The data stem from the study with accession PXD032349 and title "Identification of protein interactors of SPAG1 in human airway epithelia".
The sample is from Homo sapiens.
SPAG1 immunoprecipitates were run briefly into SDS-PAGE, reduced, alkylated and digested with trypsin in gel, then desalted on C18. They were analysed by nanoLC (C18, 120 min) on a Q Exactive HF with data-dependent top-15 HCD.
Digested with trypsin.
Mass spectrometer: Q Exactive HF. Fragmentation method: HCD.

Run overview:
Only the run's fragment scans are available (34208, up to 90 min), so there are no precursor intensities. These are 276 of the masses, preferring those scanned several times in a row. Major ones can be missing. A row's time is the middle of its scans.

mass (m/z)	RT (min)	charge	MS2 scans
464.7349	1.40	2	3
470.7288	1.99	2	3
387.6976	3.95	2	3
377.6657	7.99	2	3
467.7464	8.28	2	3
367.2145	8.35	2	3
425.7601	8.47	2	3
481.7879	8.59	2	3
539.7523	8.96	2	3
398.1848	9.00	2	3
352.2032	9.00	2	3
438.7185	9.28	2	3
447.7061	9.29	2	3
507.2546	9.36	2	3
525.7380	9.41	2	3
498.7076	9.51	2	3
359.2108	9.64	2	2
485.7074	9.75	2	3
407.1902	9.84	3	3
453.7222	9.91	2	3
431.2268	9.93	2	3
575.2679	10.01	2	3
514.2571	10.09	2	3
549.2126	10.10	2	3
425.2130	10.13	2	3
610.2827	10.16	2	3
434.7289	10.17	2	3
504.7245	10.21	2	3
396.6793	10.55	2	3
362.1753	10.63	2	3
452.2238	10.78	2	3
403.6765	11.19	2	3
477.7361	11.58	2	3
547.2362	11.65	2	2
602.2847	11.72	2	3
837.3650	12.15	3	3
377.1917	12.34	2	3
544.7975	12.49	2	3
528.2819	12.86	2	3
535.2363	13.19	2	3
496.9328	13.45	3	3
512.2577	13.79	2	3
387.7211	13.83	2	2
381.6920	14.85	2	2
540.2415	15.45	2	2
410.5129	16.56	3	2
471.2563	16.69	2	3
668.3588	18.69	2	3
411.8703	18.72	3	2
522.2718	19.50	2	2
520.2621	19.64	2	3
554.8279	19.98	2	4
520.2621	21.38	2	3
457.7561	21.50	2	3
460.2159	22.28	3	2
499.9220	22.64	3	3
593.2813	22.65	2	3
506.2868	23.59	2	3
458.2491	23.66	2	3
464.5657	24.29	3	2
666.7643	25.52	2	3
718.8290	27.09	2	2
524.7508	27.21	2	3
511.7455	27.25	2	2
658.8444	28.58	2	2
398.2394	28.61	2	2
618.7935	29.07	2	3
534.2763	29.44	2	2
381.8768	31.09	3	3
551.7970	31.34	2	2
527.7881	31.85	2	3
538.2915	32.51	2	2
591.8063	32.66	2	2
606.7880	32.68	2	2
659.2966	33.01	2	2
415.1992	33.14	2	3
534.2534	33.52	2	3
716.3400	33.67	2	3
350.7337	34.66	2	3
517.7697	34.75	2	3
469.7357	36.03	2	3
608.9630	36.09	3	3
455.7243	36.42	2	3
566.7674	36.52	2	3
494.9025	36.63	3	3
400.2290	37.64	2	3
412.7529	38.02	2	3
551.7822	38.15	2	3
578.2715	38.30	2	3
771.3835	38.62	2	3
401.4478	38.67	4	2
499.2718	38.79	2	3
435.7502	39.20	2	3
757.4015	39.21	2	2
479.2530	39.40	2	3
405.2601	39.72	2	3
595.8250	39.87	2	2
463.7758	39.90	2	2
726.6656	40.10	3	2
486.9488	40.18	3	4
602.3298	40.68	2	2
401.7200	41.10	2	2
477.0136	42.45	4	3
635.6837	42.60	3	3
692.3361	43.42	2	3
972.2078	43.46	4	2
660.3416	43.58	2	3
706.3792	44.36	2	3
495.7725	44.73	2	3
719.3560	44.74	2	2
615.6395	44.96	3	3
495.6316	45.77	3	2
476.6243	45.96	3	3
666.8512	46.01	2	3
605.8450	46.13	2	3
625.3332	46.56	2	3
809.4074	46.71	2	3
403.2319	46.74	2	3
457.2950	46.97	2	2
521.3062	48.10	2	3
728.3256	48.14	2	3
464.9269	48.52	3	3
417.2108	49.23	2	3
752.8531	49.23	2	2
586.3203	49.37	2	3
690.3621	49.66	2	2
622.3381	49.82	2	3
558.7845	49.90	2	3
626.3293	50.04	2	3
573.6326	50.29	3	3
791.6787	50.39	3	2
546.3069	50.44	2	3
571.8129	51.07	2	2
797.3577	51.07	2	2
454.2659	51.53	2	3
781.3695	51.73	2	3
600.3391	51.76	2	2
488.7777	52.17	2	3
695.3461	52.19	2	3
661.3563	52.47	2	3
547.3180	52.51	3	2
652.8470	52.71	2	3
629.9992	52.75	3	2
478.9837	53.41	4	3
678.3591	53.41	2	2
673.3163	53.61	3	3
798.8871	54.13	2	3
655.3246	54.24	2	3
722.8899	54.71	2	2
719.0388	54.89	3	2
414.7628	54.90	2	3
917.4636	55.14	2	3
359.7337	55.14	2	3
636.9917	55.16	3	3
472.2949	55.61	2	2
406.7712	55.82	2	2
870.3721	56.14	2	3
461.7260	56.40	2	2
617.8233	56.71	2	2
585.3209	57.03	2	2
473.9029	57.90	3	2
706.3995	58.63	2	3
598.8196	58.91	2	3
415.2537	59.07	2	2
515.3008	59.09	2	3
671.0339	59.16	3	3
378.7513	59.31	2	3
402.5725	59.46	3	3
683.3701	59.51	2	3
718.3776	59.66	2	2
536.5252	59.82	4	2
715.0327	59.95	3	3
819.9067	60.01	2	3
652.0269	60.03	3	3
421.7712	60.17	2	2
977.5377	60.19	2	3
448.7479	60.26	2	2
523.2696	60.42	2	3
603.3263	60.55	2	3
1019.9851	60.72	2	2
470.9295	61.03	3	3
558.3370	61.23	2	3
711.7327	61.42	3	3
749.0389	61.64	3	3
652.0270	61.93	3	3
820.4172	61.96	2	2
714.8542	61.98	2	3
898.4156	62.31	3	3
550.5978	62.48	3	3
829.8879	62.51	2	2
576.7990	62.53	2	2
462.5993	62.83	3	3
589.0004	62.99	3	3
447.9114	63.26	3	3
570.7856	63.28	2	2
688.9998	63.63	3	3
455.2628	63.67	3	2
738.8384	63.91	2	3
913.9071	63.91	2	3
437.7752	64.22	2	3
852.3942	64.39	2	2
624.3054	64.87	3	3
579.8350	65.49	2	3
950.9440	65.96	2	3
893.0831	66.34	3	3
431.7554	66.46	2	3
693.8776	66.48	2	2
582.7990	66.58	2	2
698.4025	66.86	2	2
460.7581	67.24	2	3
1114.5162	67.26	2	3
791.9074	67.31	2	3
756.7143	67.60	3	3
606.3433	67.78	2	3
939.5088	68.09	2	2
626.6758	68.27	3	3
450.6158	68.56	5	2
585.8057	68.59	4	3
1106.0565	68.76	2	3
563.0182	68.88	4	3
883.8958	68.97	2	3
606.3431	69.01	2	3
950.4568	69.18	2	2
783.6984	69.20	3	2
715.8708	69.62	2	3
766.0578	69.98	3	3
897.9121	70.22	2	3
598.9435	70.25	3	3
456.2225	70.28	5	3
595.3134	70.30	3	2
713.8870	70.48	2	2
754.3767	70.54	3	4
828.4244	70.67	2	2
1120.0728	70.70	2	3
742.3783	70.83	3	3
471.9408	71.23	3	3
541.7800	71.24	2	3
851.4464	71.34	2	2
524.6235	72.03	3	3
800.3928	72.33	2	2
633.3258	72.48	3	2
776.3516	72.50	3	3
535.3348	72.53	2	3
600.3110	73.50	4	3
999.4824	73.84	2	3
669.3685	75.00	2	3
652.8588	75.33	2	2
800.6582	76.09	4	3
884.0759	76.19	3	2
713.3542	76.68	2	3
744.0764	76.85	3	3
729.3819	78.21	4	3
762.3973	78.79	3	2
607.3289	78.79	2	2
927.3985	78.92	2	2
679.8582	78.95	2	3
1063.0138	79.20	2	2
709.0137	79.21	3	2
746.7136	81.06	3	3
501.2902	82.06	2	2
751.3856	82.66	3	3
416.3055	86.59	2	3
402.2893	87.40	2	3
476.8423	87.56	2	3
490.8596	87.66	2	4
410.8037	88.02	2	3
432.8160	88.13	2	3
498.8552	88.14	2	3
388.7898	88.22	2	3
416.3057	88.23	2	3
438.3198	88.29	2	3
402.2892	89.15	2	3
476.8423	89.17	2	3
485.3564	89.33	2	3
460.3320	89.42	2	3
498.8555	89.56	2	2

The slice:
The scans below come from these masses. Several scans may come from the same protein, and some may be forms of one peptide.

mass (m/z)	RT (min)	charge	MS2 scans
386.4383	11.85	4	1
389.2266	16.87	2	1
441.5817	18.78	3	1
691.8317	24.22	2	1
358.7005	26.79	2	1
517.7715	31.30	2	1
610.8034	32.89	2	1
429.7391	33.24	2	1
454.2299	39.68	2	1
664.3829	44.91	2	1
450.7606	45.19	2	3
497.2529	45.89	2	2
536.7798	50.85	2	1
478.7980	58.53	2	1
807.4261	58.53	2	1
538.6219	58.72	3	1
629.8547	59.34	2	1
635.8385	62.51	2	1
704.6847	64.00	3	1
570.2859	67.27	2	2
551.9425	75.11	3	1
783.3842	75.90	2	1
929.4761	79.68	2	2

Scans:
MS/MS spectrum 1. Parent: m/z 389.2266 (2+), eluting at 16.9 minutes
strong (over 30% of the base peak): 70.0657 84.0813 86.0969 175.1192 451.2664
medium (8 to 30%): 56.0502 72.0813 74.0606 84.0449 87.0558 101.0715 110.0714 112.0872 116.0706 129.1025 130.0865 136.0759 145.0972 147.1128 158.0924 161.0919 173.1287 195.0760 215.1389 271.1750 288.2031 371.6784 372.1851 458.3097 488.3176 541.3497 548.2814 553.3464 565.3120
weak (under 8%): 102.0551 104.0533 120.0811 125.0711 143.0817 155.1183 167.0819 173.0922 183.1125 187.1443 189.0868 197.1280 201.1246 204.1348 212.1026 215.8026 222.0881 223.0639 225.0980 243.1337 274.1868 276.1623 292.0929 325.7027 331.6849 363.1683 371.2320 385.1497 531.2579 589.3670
Peak labels: 175.1192 (y1), 86.0969 (imm. L/I), 74.0606 (a1), 72.0813 (imm. V), 488.3176 (y4), 161.0919 (a2), 158.0924 (y1-NH3), 112.0872 (imm. R-NH3), 589.3670 (y5), 189.0868 (b2), 276.1623 (y2)
Proposed sequence: TSTVLTR
Confidence: 0.80
Other contenders: TSTNKVK 0.10
Different peptides fit this precursor.

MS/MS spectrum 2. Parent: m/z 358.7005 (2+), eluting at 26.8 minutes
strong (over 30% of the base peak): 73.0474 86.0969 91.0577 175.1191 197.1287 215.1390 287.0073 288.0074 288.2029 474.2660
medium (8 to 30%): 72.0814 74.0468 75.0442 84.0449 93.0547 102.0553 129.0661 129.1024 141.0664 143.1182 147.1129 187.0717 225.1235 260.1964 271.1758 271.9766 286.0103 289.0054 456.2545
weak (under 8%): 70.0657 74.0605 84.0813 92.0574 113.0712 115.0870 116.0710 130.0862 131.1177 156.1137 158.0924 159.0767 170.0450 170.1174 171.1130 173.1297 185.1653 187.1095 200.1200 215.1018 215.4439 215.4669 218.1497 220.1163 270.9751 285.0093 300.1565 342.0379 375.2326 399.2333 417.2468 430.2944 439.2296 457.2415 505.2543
Peak labels: none made
Proposed sequence: no peptide assigned

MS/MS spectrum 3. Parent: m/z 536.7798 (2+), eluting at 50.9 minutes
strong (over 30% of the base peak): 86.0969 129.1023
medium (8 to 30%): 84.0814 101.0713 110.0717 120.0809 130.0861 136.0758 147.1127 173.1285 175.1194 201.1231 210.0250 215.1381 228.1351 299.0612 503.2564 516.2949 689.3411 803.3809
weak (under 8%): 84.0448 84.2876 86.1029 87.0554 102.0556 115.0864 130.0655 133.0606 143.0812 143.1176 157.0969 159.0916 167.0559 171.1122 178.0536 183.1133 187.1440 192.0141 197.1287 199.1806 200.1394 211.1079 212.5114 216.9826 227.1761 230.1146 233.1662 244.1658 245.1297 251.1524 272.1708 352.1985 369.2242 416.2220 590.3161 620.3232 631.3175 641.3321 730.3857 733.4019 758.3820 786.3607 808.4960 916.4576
Peak labels: 86.0969 (imm. L/I), 129.1023 (a2), 503.2564 (y5), 803.3809 (y7), 175.1194 (y1), 689.3411 (y6), 228.1351 (internal LN), 916.4576 (y8), 157.0969 (b2), 272.1708 (y2), 200.1394 (internal LN-CO), 416.2220 (y4), 159.0916 (imm. W), 786.3607 (y7-NH3), 87.0554 (imm. N)
Proposed sequence: GVLNWSSGPR
Confidence: 0.99
Probable second peptide in the scan: ITQVDFPPR, 2+, precursor 536.79. Ions: 215.1381 (b2), 369.2242 (y3), 516.2949 (y4), 631.3175 (y5), 730.3857 (y6)

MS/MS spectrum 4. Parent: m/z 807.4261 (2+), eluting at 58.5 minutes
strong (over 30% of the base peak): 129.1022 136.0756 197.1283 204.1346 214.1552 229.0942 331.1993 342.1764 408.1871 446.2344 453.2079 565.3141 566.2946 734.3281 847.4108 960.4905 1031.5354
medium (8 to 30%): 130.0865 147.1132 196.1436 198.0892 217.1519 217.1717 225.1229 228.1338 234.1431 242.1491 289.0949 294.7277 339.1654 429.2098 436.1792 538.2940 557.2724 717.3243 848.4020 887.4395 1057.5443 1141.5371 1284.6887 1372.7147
Peak labels: 1031.5354 (y9), 847.4108 (y7), 960.4905 (y8), 453.2079 (b4-NH3), 734.3281 (y6), 566.2946 (b5-NH3), 214.1552 (a2), 446.2344 (y4), 129.1022 (y1-H2O), 229.0942 (internal NN), 342.1764 (internal LNN), 204.1346 (y2), 565.3141 (b5-H2O), 242.1491 (b2), 130.0865 (y1-NH3), 225.1229 (b2-NH3), 147.1132 (y1), 1372.7147 (y12), 228.1338 (internal LN), 557.2724 (y5-NH3), 289.0949 (internal C[Carbamidomethyl]Q), 429.2098 (y4-NH3), 339.1654 (b3-NH3)
Proposed sequence: QLNNLALLC[Carbamidomethyl]QNQGK
Confidence: 0.99

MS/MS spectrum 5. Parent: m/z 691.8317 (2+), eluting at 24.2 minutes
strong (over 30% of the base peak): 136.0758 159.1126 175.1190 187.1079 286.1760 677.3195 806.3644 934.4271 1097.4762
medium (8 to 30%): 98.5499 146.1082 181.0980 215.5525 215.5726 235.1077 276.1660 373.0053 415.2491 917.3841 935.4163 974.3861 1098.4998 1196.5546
Peak labels: 187.1079 (b2), 136.0758 (imm. Y), 1097.4762 (y9), 806.3644 (y7), 159.1126 (a2), 934.4271 (y8), 286.1760 (b3), 175.1190 (y1), 677.3195 (y6), 1196.5546 (y10), 276.1660 (y2)
Proposed sequence: SVVYQETNGETR
Confidence: 0.99

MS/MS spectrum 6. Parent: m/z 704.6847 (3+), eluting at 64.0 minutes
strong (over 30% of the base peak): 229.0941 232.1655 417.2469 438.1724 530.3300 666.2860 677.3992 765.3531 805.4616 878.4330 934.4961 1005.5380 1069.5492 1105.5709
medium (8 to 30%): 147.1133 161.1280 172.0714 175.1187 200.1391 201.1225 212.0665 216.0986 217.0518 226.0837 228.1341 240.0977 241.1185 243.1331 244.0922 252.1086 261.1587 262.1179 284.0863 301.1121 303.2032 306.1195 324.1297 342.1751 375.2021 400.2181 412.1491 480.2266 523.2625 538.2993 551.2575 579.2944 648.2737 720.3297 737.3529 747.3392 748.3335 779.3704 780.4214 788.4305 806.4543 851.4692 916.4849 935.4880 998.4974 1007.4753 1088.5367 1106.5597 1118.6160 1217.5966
Peak labels: none made
Proposed sequence: unidentified

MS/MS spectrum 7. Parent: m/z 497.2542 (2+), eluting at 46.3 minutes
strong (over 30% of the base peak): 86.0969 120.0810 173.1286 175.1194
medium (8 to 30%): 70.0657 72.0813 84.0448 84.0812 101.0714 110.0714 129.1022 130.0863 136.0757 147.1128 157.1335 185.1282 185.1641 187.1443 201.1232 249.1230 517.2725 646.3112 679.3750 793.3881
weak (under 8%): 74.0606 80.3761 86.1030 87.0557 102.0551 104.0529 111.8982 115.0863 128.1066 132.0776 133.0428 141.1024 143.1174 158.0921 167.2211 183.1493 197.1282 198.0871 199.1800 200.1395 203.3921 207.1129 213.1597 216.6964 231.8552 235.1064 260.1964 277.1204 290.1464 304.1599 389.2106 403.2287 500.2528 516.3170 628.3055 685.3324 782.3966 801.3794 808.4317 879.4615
Peak labels: 86.0969 (imm. L/I), 173.1286 (a2), 120.0810 (imm. F), 175.1194 (y1), 72.0813 (imm. V), 793.3881 (y6), 646.3112 (y5), 201.1232 (b2), 517.2725 (y4), 84.0448 (imm. E-H2O), 249.1230 (internal FE-CO), 101.0714 (imm. Q), 277.1204 (internal FE), 102.0551 (imm. E), 389.2106 (y3), 290.1464 (y2), 628.3055 (y5-H2O), 158.0921 (y1-NH3), 500.2528 (y4-NH3), 801.3794 (b7-H2O)
Proposed sequence: SLFEQVDR
Confidence: 0.99

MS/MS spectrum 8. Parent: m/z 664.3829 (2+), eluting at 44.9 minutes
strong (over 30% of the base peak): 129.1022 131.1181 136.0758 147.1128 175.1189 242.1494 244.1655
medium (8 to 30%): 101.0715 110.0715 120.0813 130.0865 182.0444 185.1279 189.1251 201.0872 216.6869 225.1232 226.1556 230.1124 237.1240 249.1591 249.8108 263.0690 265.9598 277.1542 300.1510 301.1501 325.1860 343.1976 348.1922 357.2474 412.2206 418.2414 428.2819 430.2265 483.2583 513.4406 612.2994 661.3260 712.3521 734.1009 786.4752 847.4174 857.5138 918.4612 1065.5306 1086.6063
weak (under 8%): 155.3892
Peak labels: 244.1655 (y2), 242.1494 (b2), 147.1128 (y1), 129.1022 (y1-H2O), 226.1556 (y2-H2O), 225.1232 (b2-NH3), 343.1976 (b3), 357.2474 (y3), 325.1860 (b3-H2O), 857.5138 (y9), 301.1501 (internal TQA), 130.0865 (y1-NH3), 786.4752 (y8), 230.1124 (internal ASA), 101.0715 (imm. Q), 612.2994 (b6-NH3), 428.2819 (y4), 1086.6063 (y11)
Proposed sequence: LQTQASATVAIPK
Confidence: 0.99

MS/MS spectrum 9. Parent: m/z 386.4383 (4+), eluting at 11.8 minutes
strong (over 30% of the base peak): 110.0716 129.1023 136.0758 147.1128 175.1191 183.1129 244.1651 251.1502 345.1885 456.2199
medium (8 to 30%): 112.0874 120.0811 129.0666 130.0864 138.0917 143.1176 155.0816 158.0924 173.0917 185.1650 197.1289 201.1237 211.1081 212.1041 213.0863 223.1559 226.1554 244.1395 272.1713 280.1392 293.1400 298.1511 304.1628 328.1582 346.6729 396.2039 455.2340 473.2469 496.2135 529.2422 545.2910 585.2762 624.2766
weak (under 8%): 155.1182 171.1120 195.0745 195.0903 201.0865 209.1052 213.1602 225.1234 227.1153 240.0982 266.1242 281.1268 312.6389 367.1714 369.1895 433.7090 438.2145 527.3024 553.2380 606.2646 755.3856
Peak labels: none made
Proposed sequence: none found

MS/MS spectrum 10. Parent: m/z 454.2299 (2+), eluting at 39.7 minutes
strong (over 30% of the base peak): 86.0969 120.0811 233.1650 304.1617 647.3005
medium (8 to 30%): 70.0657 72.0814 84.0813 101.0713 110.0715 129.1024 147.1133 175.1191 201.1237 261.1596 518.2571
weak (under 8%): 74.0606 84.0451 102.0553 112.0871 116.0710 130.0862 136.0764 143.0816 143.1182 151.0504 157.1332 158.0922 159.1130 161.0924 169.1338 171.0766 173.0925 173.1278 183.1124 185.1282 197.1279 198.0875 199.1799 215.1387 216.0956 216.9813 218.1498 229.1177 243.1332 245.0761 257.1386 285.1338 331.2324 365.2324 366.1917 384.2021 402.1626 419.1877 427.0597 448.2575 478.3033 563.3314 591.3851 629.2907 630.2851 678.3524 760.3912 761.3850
Peak labels: 120.0811 (imm. F), 86.0969 (imm. L/I), 233.1650 (a2), 304.1617 (y2), 647.3005 (y5), 72.0814 (imm. V), 175.1191 (y1), 261.1596 (b2), 201.1237 (internal EV-CO), 518.2571 (y4), 629.2907 (y5-H2O), 84.0451 (imm. E-H2O), 102.0553 (imm. E), 760.3912 (y6), 215.1387 (internal LE-CO), 229.1177 (internal EV), 419.1877 (y3), 112.0871 (imm. R-NH3), 243.1332 (internal LE), 158.0922 (y1-NH3), 245.0761 (internal DE), 402.1626 (y3-NH3)
Proposed sequence: FLEVDER
Confidence: 0.99

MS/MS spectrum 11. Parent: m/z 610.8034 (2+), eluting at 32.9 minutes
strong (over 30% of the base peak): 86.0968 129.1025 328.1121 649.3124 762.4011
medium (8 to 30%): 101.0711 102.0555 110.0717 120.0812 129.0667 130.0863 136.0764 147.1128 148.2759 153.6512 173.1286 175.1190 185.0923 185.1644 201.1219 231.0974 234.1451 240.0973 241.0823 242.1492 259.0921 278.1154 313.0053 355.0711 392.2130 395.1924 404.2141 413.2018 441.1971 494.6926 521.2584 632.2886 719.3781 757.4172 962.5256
Peak labels: 86.0968 (imm. L/I), 129.1025 (y1-H2O), 762.4011 (y7), 649.3124 (y6), 328.1121 (b3-H2O), 231.0974 (a2), 147.1128 (y1), 241.0823 (b2-H2O), 392.2130 (y4), 234.1451 (y2), 521.2584 (y5), 632.2886 (y6-NH3), 130.0863 (y1-NH3), 173.1286 (internal SL-CO), 962.5256 (y9), 259.0921 (b2), 102.0555 (a1), 441.1971 (b4-H2O), 201.1219 (internal SL), 242.1492 (internal IQ), 101.0711 (imm. Q)
Proposed sequence: EESLIQESASK
Confidence: 0.99

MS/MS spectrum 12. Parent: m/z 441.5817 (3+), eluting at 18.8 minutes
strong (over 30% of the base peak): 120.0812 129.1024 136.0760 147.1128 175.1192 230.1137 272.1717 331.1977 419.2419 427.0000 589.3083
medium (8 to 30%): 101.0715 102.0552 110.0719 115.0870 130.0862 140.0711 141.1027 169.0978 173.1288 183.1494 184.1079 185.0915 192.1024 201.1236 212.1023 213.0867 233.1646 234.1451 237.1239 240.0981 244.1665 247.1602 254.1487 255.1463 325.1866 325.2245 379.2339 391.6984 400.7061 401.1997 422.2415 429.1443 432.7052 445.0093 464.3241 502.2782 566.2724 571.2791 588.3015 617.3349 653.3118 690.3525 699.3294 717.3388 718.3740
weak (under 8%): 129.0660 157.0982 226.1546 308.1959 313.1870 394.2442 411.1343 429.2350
Peak labels: 129.1024 (y1-H2O), 331.1977 (y3), 147.1128 (y1), 130.0862 (y1-NH3), 717.3388 (y6), 234.1451 (y2), 102.0552 (imm. E), 699.3294 (y6-H2O), 101.0715 (imm. Q), 379.2339 (b4-NH3), 247.1602 (b5^2), 325.2245 (b3), 588.3015 (y5), 308.1959 (b3-NH3), 313.1870 (y3-H2O), 157.0982 (y3-H2O^2), 394.2442 (internal KPAP)
Proposed sequence: VKPAPIEQEPSK
Confidence: 0.99

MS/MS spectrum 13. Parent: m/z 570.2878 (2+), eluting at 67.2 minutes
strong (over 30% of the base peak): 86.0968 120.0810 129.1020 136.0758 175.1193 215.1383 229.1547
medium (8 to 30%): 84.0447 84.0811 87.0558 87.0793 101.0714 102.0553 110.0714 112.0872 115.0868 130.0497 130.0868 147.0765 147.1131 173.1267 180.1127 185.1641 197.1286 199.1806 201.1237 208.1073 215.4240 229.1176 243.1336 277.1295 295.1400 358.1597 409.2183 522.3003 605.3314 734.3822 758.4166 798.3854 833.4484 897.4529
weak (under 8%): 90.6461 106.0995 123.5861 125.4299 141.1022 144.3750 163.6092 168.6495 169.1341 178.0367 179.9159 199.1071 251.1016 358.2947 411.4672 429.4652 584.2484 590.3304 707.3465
Peak labels: 86.0968 (imm. L/I), 120.0810 (imm. F), 175.1193 (y1), 215.1383 (a2), 833.4484 (y7-CH4SO), 734.3822 (y6-CH4SO), 84.0447 (imm. E-H2O), 243.1336 (b2), 102.0553 (a1), 798.3854 (y6), 112.0872 (imm. R-NH3), 522.3003 (y4), 409.2183 (y3), 897.4529 (y7)
Proposed sequence: EIVEM[Oxidation]LFSR
Confidence: 0.90

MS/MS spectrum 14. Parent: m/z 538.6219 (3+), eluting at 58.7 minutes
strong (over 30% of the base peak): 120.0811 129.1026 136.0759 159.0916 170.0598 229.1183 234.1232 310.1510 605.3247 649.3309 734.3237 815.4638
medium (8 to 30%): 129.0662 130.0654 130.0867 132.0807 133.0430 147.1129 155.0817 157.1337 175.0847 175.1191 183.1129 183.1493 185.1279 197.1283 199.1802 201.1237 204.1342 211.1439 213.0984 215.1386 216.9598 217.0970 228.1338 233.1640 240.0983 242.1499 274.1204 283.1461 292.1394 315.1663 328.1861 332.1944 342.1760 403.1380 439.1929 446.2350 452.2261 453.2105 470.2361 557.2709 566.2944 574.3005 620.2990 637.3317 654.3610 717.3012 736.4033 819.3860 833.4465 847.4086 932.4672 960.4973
The same neutral mass as scan 4, at another charge and at about the same time. The peaks in common include that scan's b2, y1, y2, y4, y6, y7 and y8.
Peak labels: 129.1026 (y1-H2O), 734.3237 (y6), 130.0867 (y1-NH3), 147.1129 (y1), 470.2361 (b4), 204.1342 (y2), 847.4086 (y7), 566.2944 (b5-NH3), 446.2350 (y4), 654.3610 (b6), 133.0430 (imm. C(cam)), 315.1663 (y3-NH3), 557.2709 (y5-NH3), 452.2261 (b4-H2O), 342.1760 (internal LNN), 637.3317 (b6-NH3), 332.1944 (y3), 574.3005 (y5), 960.4973 (y8), 242.1499 (b2), 403.1380 (internal C[Carbamidomethyl]QN), 717.3012 (y6-NH3), 453.2105 (b4-NH3)
Proposed sequence: QLNNLALLC[Carbamidomethyl]QNQGK
Confidence: 0.99

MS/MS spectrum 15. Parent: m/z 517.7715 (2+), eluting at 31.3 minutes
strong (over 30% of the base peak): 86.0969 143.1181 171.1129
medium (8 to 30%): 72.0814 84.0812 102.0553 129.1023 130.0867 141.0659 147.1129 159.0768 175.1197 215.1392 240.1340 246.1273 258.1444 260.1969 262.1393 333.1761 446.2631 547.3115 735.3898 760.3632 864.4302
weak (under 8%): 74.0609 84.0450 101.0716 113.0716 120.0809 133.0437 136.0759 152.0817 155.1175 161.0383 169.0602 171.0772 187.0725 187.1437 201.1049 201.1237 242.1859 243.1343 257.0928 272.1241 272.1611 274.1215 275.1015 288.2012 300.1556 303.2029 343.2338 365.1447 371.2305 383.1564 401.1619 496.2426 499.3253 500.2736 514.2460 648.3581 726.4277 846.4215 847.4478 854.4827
Peak labels: 143.1181 (a2), 86.0969 (imm. L/I), 171.1129 (b2), 147.1129 (y1), 129.1023 (y1-H2O), 864.4302 (y8), 735.3898 (y7), 333.1761 (y3), 102.0553 (imm. E), 262.1393 (y2), 84.0812 (imm. K-NH3), 159.0768 (internal AD-CO), 547.3115 (y5), 215.1392 (internal TL), 130.0867 (y1-NH3), 446.2631 (y4), 272.1611 (a3), 648.3581 (y6), 84.0450 (imm. E-H2O), 187.1437 (internal TL-CO), 846.4215 (y8-H2O), 300.1556 (b3), 243.1343 (internal LE), 74.0609 (imm. T), 187.0725 (internal AD)
Proposed sequence: GLESTTLADK
Confidence: 0.99

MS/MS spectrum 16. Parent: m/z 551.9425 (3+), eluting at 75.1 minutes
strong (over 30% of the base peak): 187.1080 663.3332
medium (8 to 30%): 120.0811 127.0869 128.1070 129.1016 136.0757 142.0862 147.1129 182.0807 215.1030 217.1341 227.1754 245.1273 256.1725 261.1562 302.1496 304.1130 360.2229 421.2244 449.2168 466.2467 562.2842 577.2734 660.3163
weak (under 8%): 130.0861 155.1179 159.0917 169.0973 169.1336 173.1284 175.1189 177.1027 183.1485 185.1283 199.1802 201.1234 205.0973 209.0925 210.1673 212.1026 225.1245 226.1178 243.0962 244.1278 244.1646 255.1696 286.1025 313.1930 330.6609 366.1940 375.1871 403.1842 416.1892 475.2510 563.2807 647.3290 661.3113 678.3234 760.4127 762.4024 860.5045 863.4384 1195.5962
Peak labels: 187.1080 (a2), 663.3332 (y6), 120.0811 (imm. F), 217.1341 (internal PF-CO), 261.1562 (y2), 215.1030 (b2), 302.1496 (internal PFG), 129.1016 (y1-H2O), 245.1273 (internal PF), 562.2842 (y5), 577.2734 (internal PFGFQ), 360.2229 (y3), 147.1129 (y1), 449.2168 (internal PFGF), 304.1130 (internal TSD), 173.1284 (internal TV-CO), 762.4024 (y7), 201.1234 (internal TV), 130.0861 (y1-NH3), 244.1278 (y2-NH3), 475.2510 (y4), 286.1025 (internal TSD-H2O), 1195.5962 (y11), 177.1027 (internal FG-CO), 403.1842 (internal VTSD), 678.3234 (internal PFGFQT), 205.0973 (internal FG)
Proposed sequence: DVPFGFQTVTSDVNK
Confidence: 0.99

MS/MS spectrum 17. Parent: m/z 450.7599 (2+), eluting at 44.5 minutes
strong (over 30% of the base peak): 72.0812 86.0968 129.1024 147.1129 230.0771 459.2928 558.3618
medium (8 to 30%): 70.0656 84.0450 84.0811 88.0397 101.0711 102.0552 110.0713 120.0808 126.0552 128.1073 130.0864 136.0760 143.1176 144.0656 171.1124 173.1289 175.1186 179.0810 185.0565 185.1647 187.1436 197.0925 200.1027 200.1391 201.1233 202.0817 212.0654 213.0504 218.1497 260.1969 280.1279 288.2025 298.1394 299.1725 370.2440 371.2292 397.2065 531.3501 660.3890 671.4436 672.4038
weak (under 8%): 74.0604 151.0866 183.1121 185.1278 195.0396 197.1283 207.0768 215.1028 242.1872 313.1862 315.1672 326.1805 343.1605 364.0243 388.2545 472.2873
Peak labels: 86.0968 (imm. L/I), 230.0771 (b2), 459.2928 (y4), 558.3618 (y5), 129.1024 (y1-H2O), 72.0812 (imm. V), 147.1129 (y1), 260.1969 (y2), 200.1027 (internal AQ), 213.0504 (b2-NH3), 299.1725 (internal VAQ), 88.0397 (a1), 84.0811 (imm. K-NH3), 130.0864 (y1-NH3), 101.0711 (imm. Q), 202.0817 (a2), 84.0450 (imm. Q-NH3), 143.1176 (internal VA-CO), 171.1124 (internal VA), 212.0654 (b2-H2O), 671.4436 (y6), 370.2440 (y3-H2O), 371.2292 (y3-NH3), 313.1862 (internal AQL), 343.1605 (b3), 388.2545 (y3), 315.1672 (a3), 242.1872 (y2-H2O)
Proposed sequence: DNIVAQLK
Confidence: 0.99

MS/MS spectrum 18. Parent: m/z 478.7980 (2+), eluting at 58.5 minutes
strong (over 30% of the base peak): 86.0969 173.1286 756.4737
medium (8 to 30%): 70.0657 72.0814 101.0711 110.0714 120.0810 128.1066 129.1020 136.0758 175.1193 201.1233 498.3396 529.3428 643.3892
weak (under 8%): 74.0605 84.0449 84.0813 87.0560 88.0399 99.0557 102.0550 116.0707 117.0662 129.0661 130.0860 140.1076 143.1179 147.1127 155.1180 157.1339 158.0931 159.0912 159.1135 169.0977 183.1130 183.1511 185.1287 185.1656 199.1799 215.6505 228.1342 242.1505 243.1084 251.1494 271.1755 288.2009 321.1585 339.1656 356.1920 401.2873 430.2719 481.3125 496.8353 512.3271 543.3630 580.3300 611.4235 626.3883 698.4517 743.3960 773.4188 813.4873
Peak labels: 173.1286 (a2), 86.0969 (imm. L/I), 756.4737 (y6), 201.1233 (b2), 175.1193 (y1), 643.3892 (y5), 72.0814 (imm. V), 529.3428 (y4), 101.0711 (imm. Q), 84.0449 (imm. Q-NH3), 288.2009 (y2), 74.0605 (a1), 401.2873 (y3), 356.1920 (internal LNQ), 228.1342 (internal LN), 183.1130 (b2-H2O), 271.1755 (y2-NH3), 87.0560 (imm. N), 243.1084 (internal NQ), 242.1505 (internal QI), 158.0931 (y1-NH3)
Proposed sequence: TVLNQILR
Confidence: 0.99

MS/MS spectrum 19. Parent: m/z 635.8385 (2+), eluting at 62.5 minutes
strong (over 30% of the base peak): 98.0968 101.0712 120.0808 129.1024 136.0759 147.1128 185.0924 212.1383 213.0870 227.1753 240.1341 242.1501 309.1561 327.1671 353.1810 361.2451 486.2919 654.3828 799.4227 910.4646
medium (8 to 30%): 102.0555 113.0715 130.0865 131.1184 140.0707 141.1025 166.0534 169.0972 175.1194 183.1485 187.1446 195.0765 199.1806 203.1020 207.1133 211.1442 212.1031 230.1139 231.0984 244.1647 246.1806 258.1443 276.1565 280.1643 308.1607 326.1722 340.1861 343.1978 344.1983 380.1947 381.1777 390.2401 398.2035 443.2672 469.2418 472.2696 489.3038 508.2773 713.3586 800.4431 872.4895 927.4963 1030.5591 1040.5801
Peak labels: 147.1128 (y1), 129.1024 (y1-H2O), 213.0870 (b2-H2O), 120.0808 (imm. F), 910.4646 (y7-NH3), 136.0759 (imm. Y), 101.0712 (imm. Q), 361.2451 (y3), 130.0865 (y1-NH3), 927.4963 (y7), 203.1020 (a2), 489.3038 (y4), 231.0984 (b2), 326.1722 (b3-H2O), 1040.5801 (y8), 102.0555 (a1), 343.1978 (internal TLQ)
Proposed sequence: ETLQYFQTLK
Confidence: 0.99

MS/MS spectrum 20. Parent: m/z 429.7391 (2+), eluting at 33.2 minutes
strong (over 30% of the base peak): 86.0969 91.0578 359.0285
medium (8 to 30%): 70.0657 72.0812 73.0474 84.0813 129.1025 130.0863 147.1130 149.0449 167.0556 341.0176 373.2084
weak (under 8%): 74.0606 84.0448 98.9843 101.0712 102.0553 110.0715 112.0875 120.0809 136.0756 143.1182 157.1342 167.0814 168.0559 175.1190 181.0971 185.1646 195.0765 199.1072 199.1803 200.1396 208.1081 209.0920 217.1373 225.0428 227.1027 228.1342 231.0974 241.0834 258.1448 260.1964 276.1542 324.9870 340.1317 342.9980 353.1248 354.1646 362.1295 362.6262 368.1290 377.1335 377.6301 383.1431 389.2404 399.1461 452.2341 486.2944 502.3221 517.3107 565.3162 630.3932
Peak labels: 86.0969 (imm. L/I), 147.1130 (y1), 129.1025 (y1-H2O), 70.0657 (imm. P), 84.0813 (imm. K-NH3), 130.0863 (y1-NH3), 84.0448 (imm. E-H2O), 276.1542 (y2), 258.1448 (y2-H2O), 102.0553 (imm. E), 389.2404 (y3), 340.1317 (b3-NH3), 452.2341 (b4-H2O), 209.0920 (b2-NH3), 101.0712 (a1), 502.3221 (y4), 208.1081 (b2-H2O), 565.3162 (b5-H2O)
Proposed sequence: QPMILEK
Confidence: 0.80

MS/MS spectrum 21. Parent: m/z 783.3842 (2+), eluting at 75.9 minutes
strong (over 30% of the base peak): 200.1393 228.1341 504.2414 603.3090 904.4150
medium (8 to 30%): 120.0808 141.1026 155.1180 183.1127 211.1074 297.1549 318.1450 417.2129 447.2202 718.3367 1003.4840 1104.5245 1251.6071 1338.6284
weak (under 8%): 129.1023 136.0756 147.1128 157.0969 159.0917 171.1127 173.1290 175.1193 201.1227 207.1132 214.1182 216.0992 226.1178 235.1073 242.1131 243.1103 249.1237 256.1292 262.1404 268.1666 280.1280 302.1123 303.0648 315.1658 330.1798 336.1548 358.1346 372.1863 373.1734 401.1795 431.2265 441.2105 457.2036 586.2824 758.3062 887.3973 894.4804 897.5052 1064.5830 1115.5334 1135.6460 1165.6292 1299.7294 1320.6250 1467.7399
Peak labels: 200.1393 (a2), 904.4150 (y8), 504.2414 (y5), 603.3090 (y6), 228.1341 (b2), 1338.6284 (y12), 718.3367 (y7), 297.1549 (b3-H2O), 183.1127 (internal IS-H2O), 1104.5245 (y10), 1003.4840 (y9), 318.1450 (internal SFT-H2O), 447.2202 (y4), 1251.6071 (y11), 120.0808 (imm. F), 211.1074 (b2-NH3), 315.1658 (b3), 207.1132 (internal SF-CO), 262.1404 (y2), 235.1073 (internal SF), 401.1795 (internal VWD), 336.1548 (internal SFT), 302.1123 (internal WD), 372.1863 (y3-H2O), 358.1346 (internal GGQD), 147.1128 (y1), 129.1023 (y1-H2O), 1320.6250 (y12-H2O), 159.0917 (imm. W), 201.1227 (internal IS), 173.1290 (internal IS-CO), 243.1103 (internal GGQ), 373.1734 (y3-NH3), 887.3973 (y8-NH3), 214.1182 (internal VGG), 249.1237 (internal FT), 586.2824 (y6-NH3), 157.0969 (internal VG)
Proposed sequence: NISFTVWDVGGQDK
Confidence: 0.99

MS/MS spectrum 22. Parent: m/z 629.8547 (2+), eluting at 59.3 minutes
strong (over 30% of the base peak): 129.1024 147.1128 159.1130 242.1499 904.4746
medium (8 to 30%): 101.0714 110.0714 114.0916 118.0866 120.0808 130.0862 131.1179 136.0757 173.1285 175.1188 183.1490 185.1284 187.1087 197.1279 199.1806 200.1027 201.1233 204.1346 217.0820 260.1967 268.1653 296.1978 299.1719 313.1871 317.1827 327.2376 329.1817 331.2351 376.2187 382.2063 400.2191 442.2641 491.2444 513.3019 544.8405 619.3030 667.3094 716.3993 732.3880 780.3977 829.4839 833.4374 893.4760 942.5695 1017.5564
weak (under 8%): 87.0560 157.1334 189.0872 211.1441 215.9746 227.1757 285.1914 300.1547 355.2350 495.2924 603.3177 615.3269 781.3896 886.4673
Peak labels: 242.1499 (b3), 129.1024 (y1-H2O), 147.1128 (y1), 904.4746 (y8), 833.4374 (y7), 130.0862 (y1-NH3), 101.0714 (a2), 376.2187 (y3), 732.3880 (y6), 491.2444 (y4), 1017.5564 (y9), 619.3030 (y5), 327.2376 (a4), 355.2350 (b4), 886.4673 (y8-H2O)
Proposed sequence: AGLLATLQDTQK
Confidence: 0.99

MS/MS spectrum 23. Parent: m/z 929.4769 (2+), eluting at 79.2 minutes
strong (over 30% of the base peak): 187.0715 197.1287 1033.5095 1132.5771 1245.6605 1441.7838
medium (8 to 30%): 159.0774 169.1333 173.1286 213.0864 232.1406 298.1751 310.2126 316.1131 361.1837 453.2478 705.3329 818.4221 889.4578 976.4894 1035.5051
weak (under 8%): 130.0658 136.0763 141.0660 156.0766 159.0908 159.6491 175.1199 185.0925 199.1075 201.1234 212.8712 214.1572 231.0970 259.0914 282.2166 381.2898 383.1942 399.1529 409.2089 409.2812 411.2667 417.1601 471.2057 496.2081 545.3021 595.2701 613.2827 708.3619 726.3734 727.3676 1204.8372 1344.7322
Peak labels: 1033.5095 (y10), 1132.5771 (y11), 1441.7838 (y14), 1245.6605 (y12), 197.1287 (internal PV), 187.0715 (b2), 310.2126 (internal PVI), 169.1333 (internal PV-CO), 232.1406 (y2), 159.0774 (a2), 976.4894 (y9), 316.1131 (b3), 818.4221 (y7), 213.0864 (internal ET-H2O), 705.3329 (y6), 889.4578 (y8), 298.1751 (internal TPV), 361.1837 (y3), 1344.7322 (y13), 175.1199 (y1), 417.1601 (b4), 409.2812 (internal PVIV), 231.0970 (internal ET), 595.2701 (b6-H2O), 399.1529 (b4-H2O), 545.3021 (y5), 726.3734 (b7), 496.2081 (b5-H2O), 613.2827 (b6), 259.0914 (internal EE), 708.3619 (b7-H2O), 199.1075 (internal TP)
Proposed sequence: GEETPVIVGSALC[Carbamidomethyl]ALEGR
Confidence: 0.99

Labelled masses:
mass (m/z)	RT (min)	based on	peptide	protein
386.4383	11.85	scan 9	no label	-
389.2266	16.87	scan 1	TSTVLTR (uncertain)	PDLIM7, if the peptide is right
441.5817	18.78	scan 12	VKPAPIEQEPSK	SARS1
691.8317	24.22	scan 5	SVVYQETNGETR	PRPSAP1
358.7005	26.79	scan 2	no label	-
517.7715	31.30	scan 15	GLESTTLADK	CSRP1
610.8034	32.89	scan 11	EESLIQESASK	BICD2
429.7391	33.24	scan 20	QPMILEK (uncertain)	TUFM, if the peptide is right
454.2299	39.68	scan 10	FLEVDER	RABGGTA
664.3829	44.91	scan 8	LQTQASATVAIPK	HDLBP
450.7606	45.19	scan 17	DNIVAQLK	IRF6
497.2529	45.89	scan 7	SLFEQVDR	DHRS1
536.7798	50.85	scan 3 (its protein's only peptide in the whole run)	GVLNWSSGPR	ELP2 (rests on one peptide)
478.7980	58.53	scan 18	TVLNQILR	HUWE1
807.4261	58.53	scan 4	QLNNLALLC[Carbamidomethyl]QNQGK	KLC1 (or a close relative)
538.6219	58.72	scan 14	QLNNLALLC[Carbamidomethyl]QNQGK	KLC1 (or a close relative)
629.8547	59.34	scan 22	AGLLATLQDTQK	BICD2
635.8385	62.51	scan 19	ETLQYFQTLK	RABGGTA
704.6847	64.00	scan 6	no label	-
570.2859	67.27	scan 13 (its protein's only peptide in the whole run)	EIVEM[Oxidation]LFSR	SKIC2 (rests on one peptide)
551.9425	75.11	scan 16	DVPFGFQTVTSDVNK	SERPINB5
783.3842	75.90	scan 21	NISFTVWDVGGQDK	ARF1 (or a close relative)
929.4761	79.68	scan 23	GEETPVIVGSALC[Carbamidomethyl]ALEGR	TUFM

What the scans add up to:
- Scans 10 and 19: 2 peptides of Geranylgeranyl transferase type-2 subunit alpha (RABGGTA, Q92696). These scans cover residues 135-141 and 403-412 of its 567 residues.
- Scans 11 and 22: 2 peptides of Protein bicaudal D homolog 2 (BICD2, Q8TD16). These scans cover residues 100-110 and 360-371 of its 824 residues.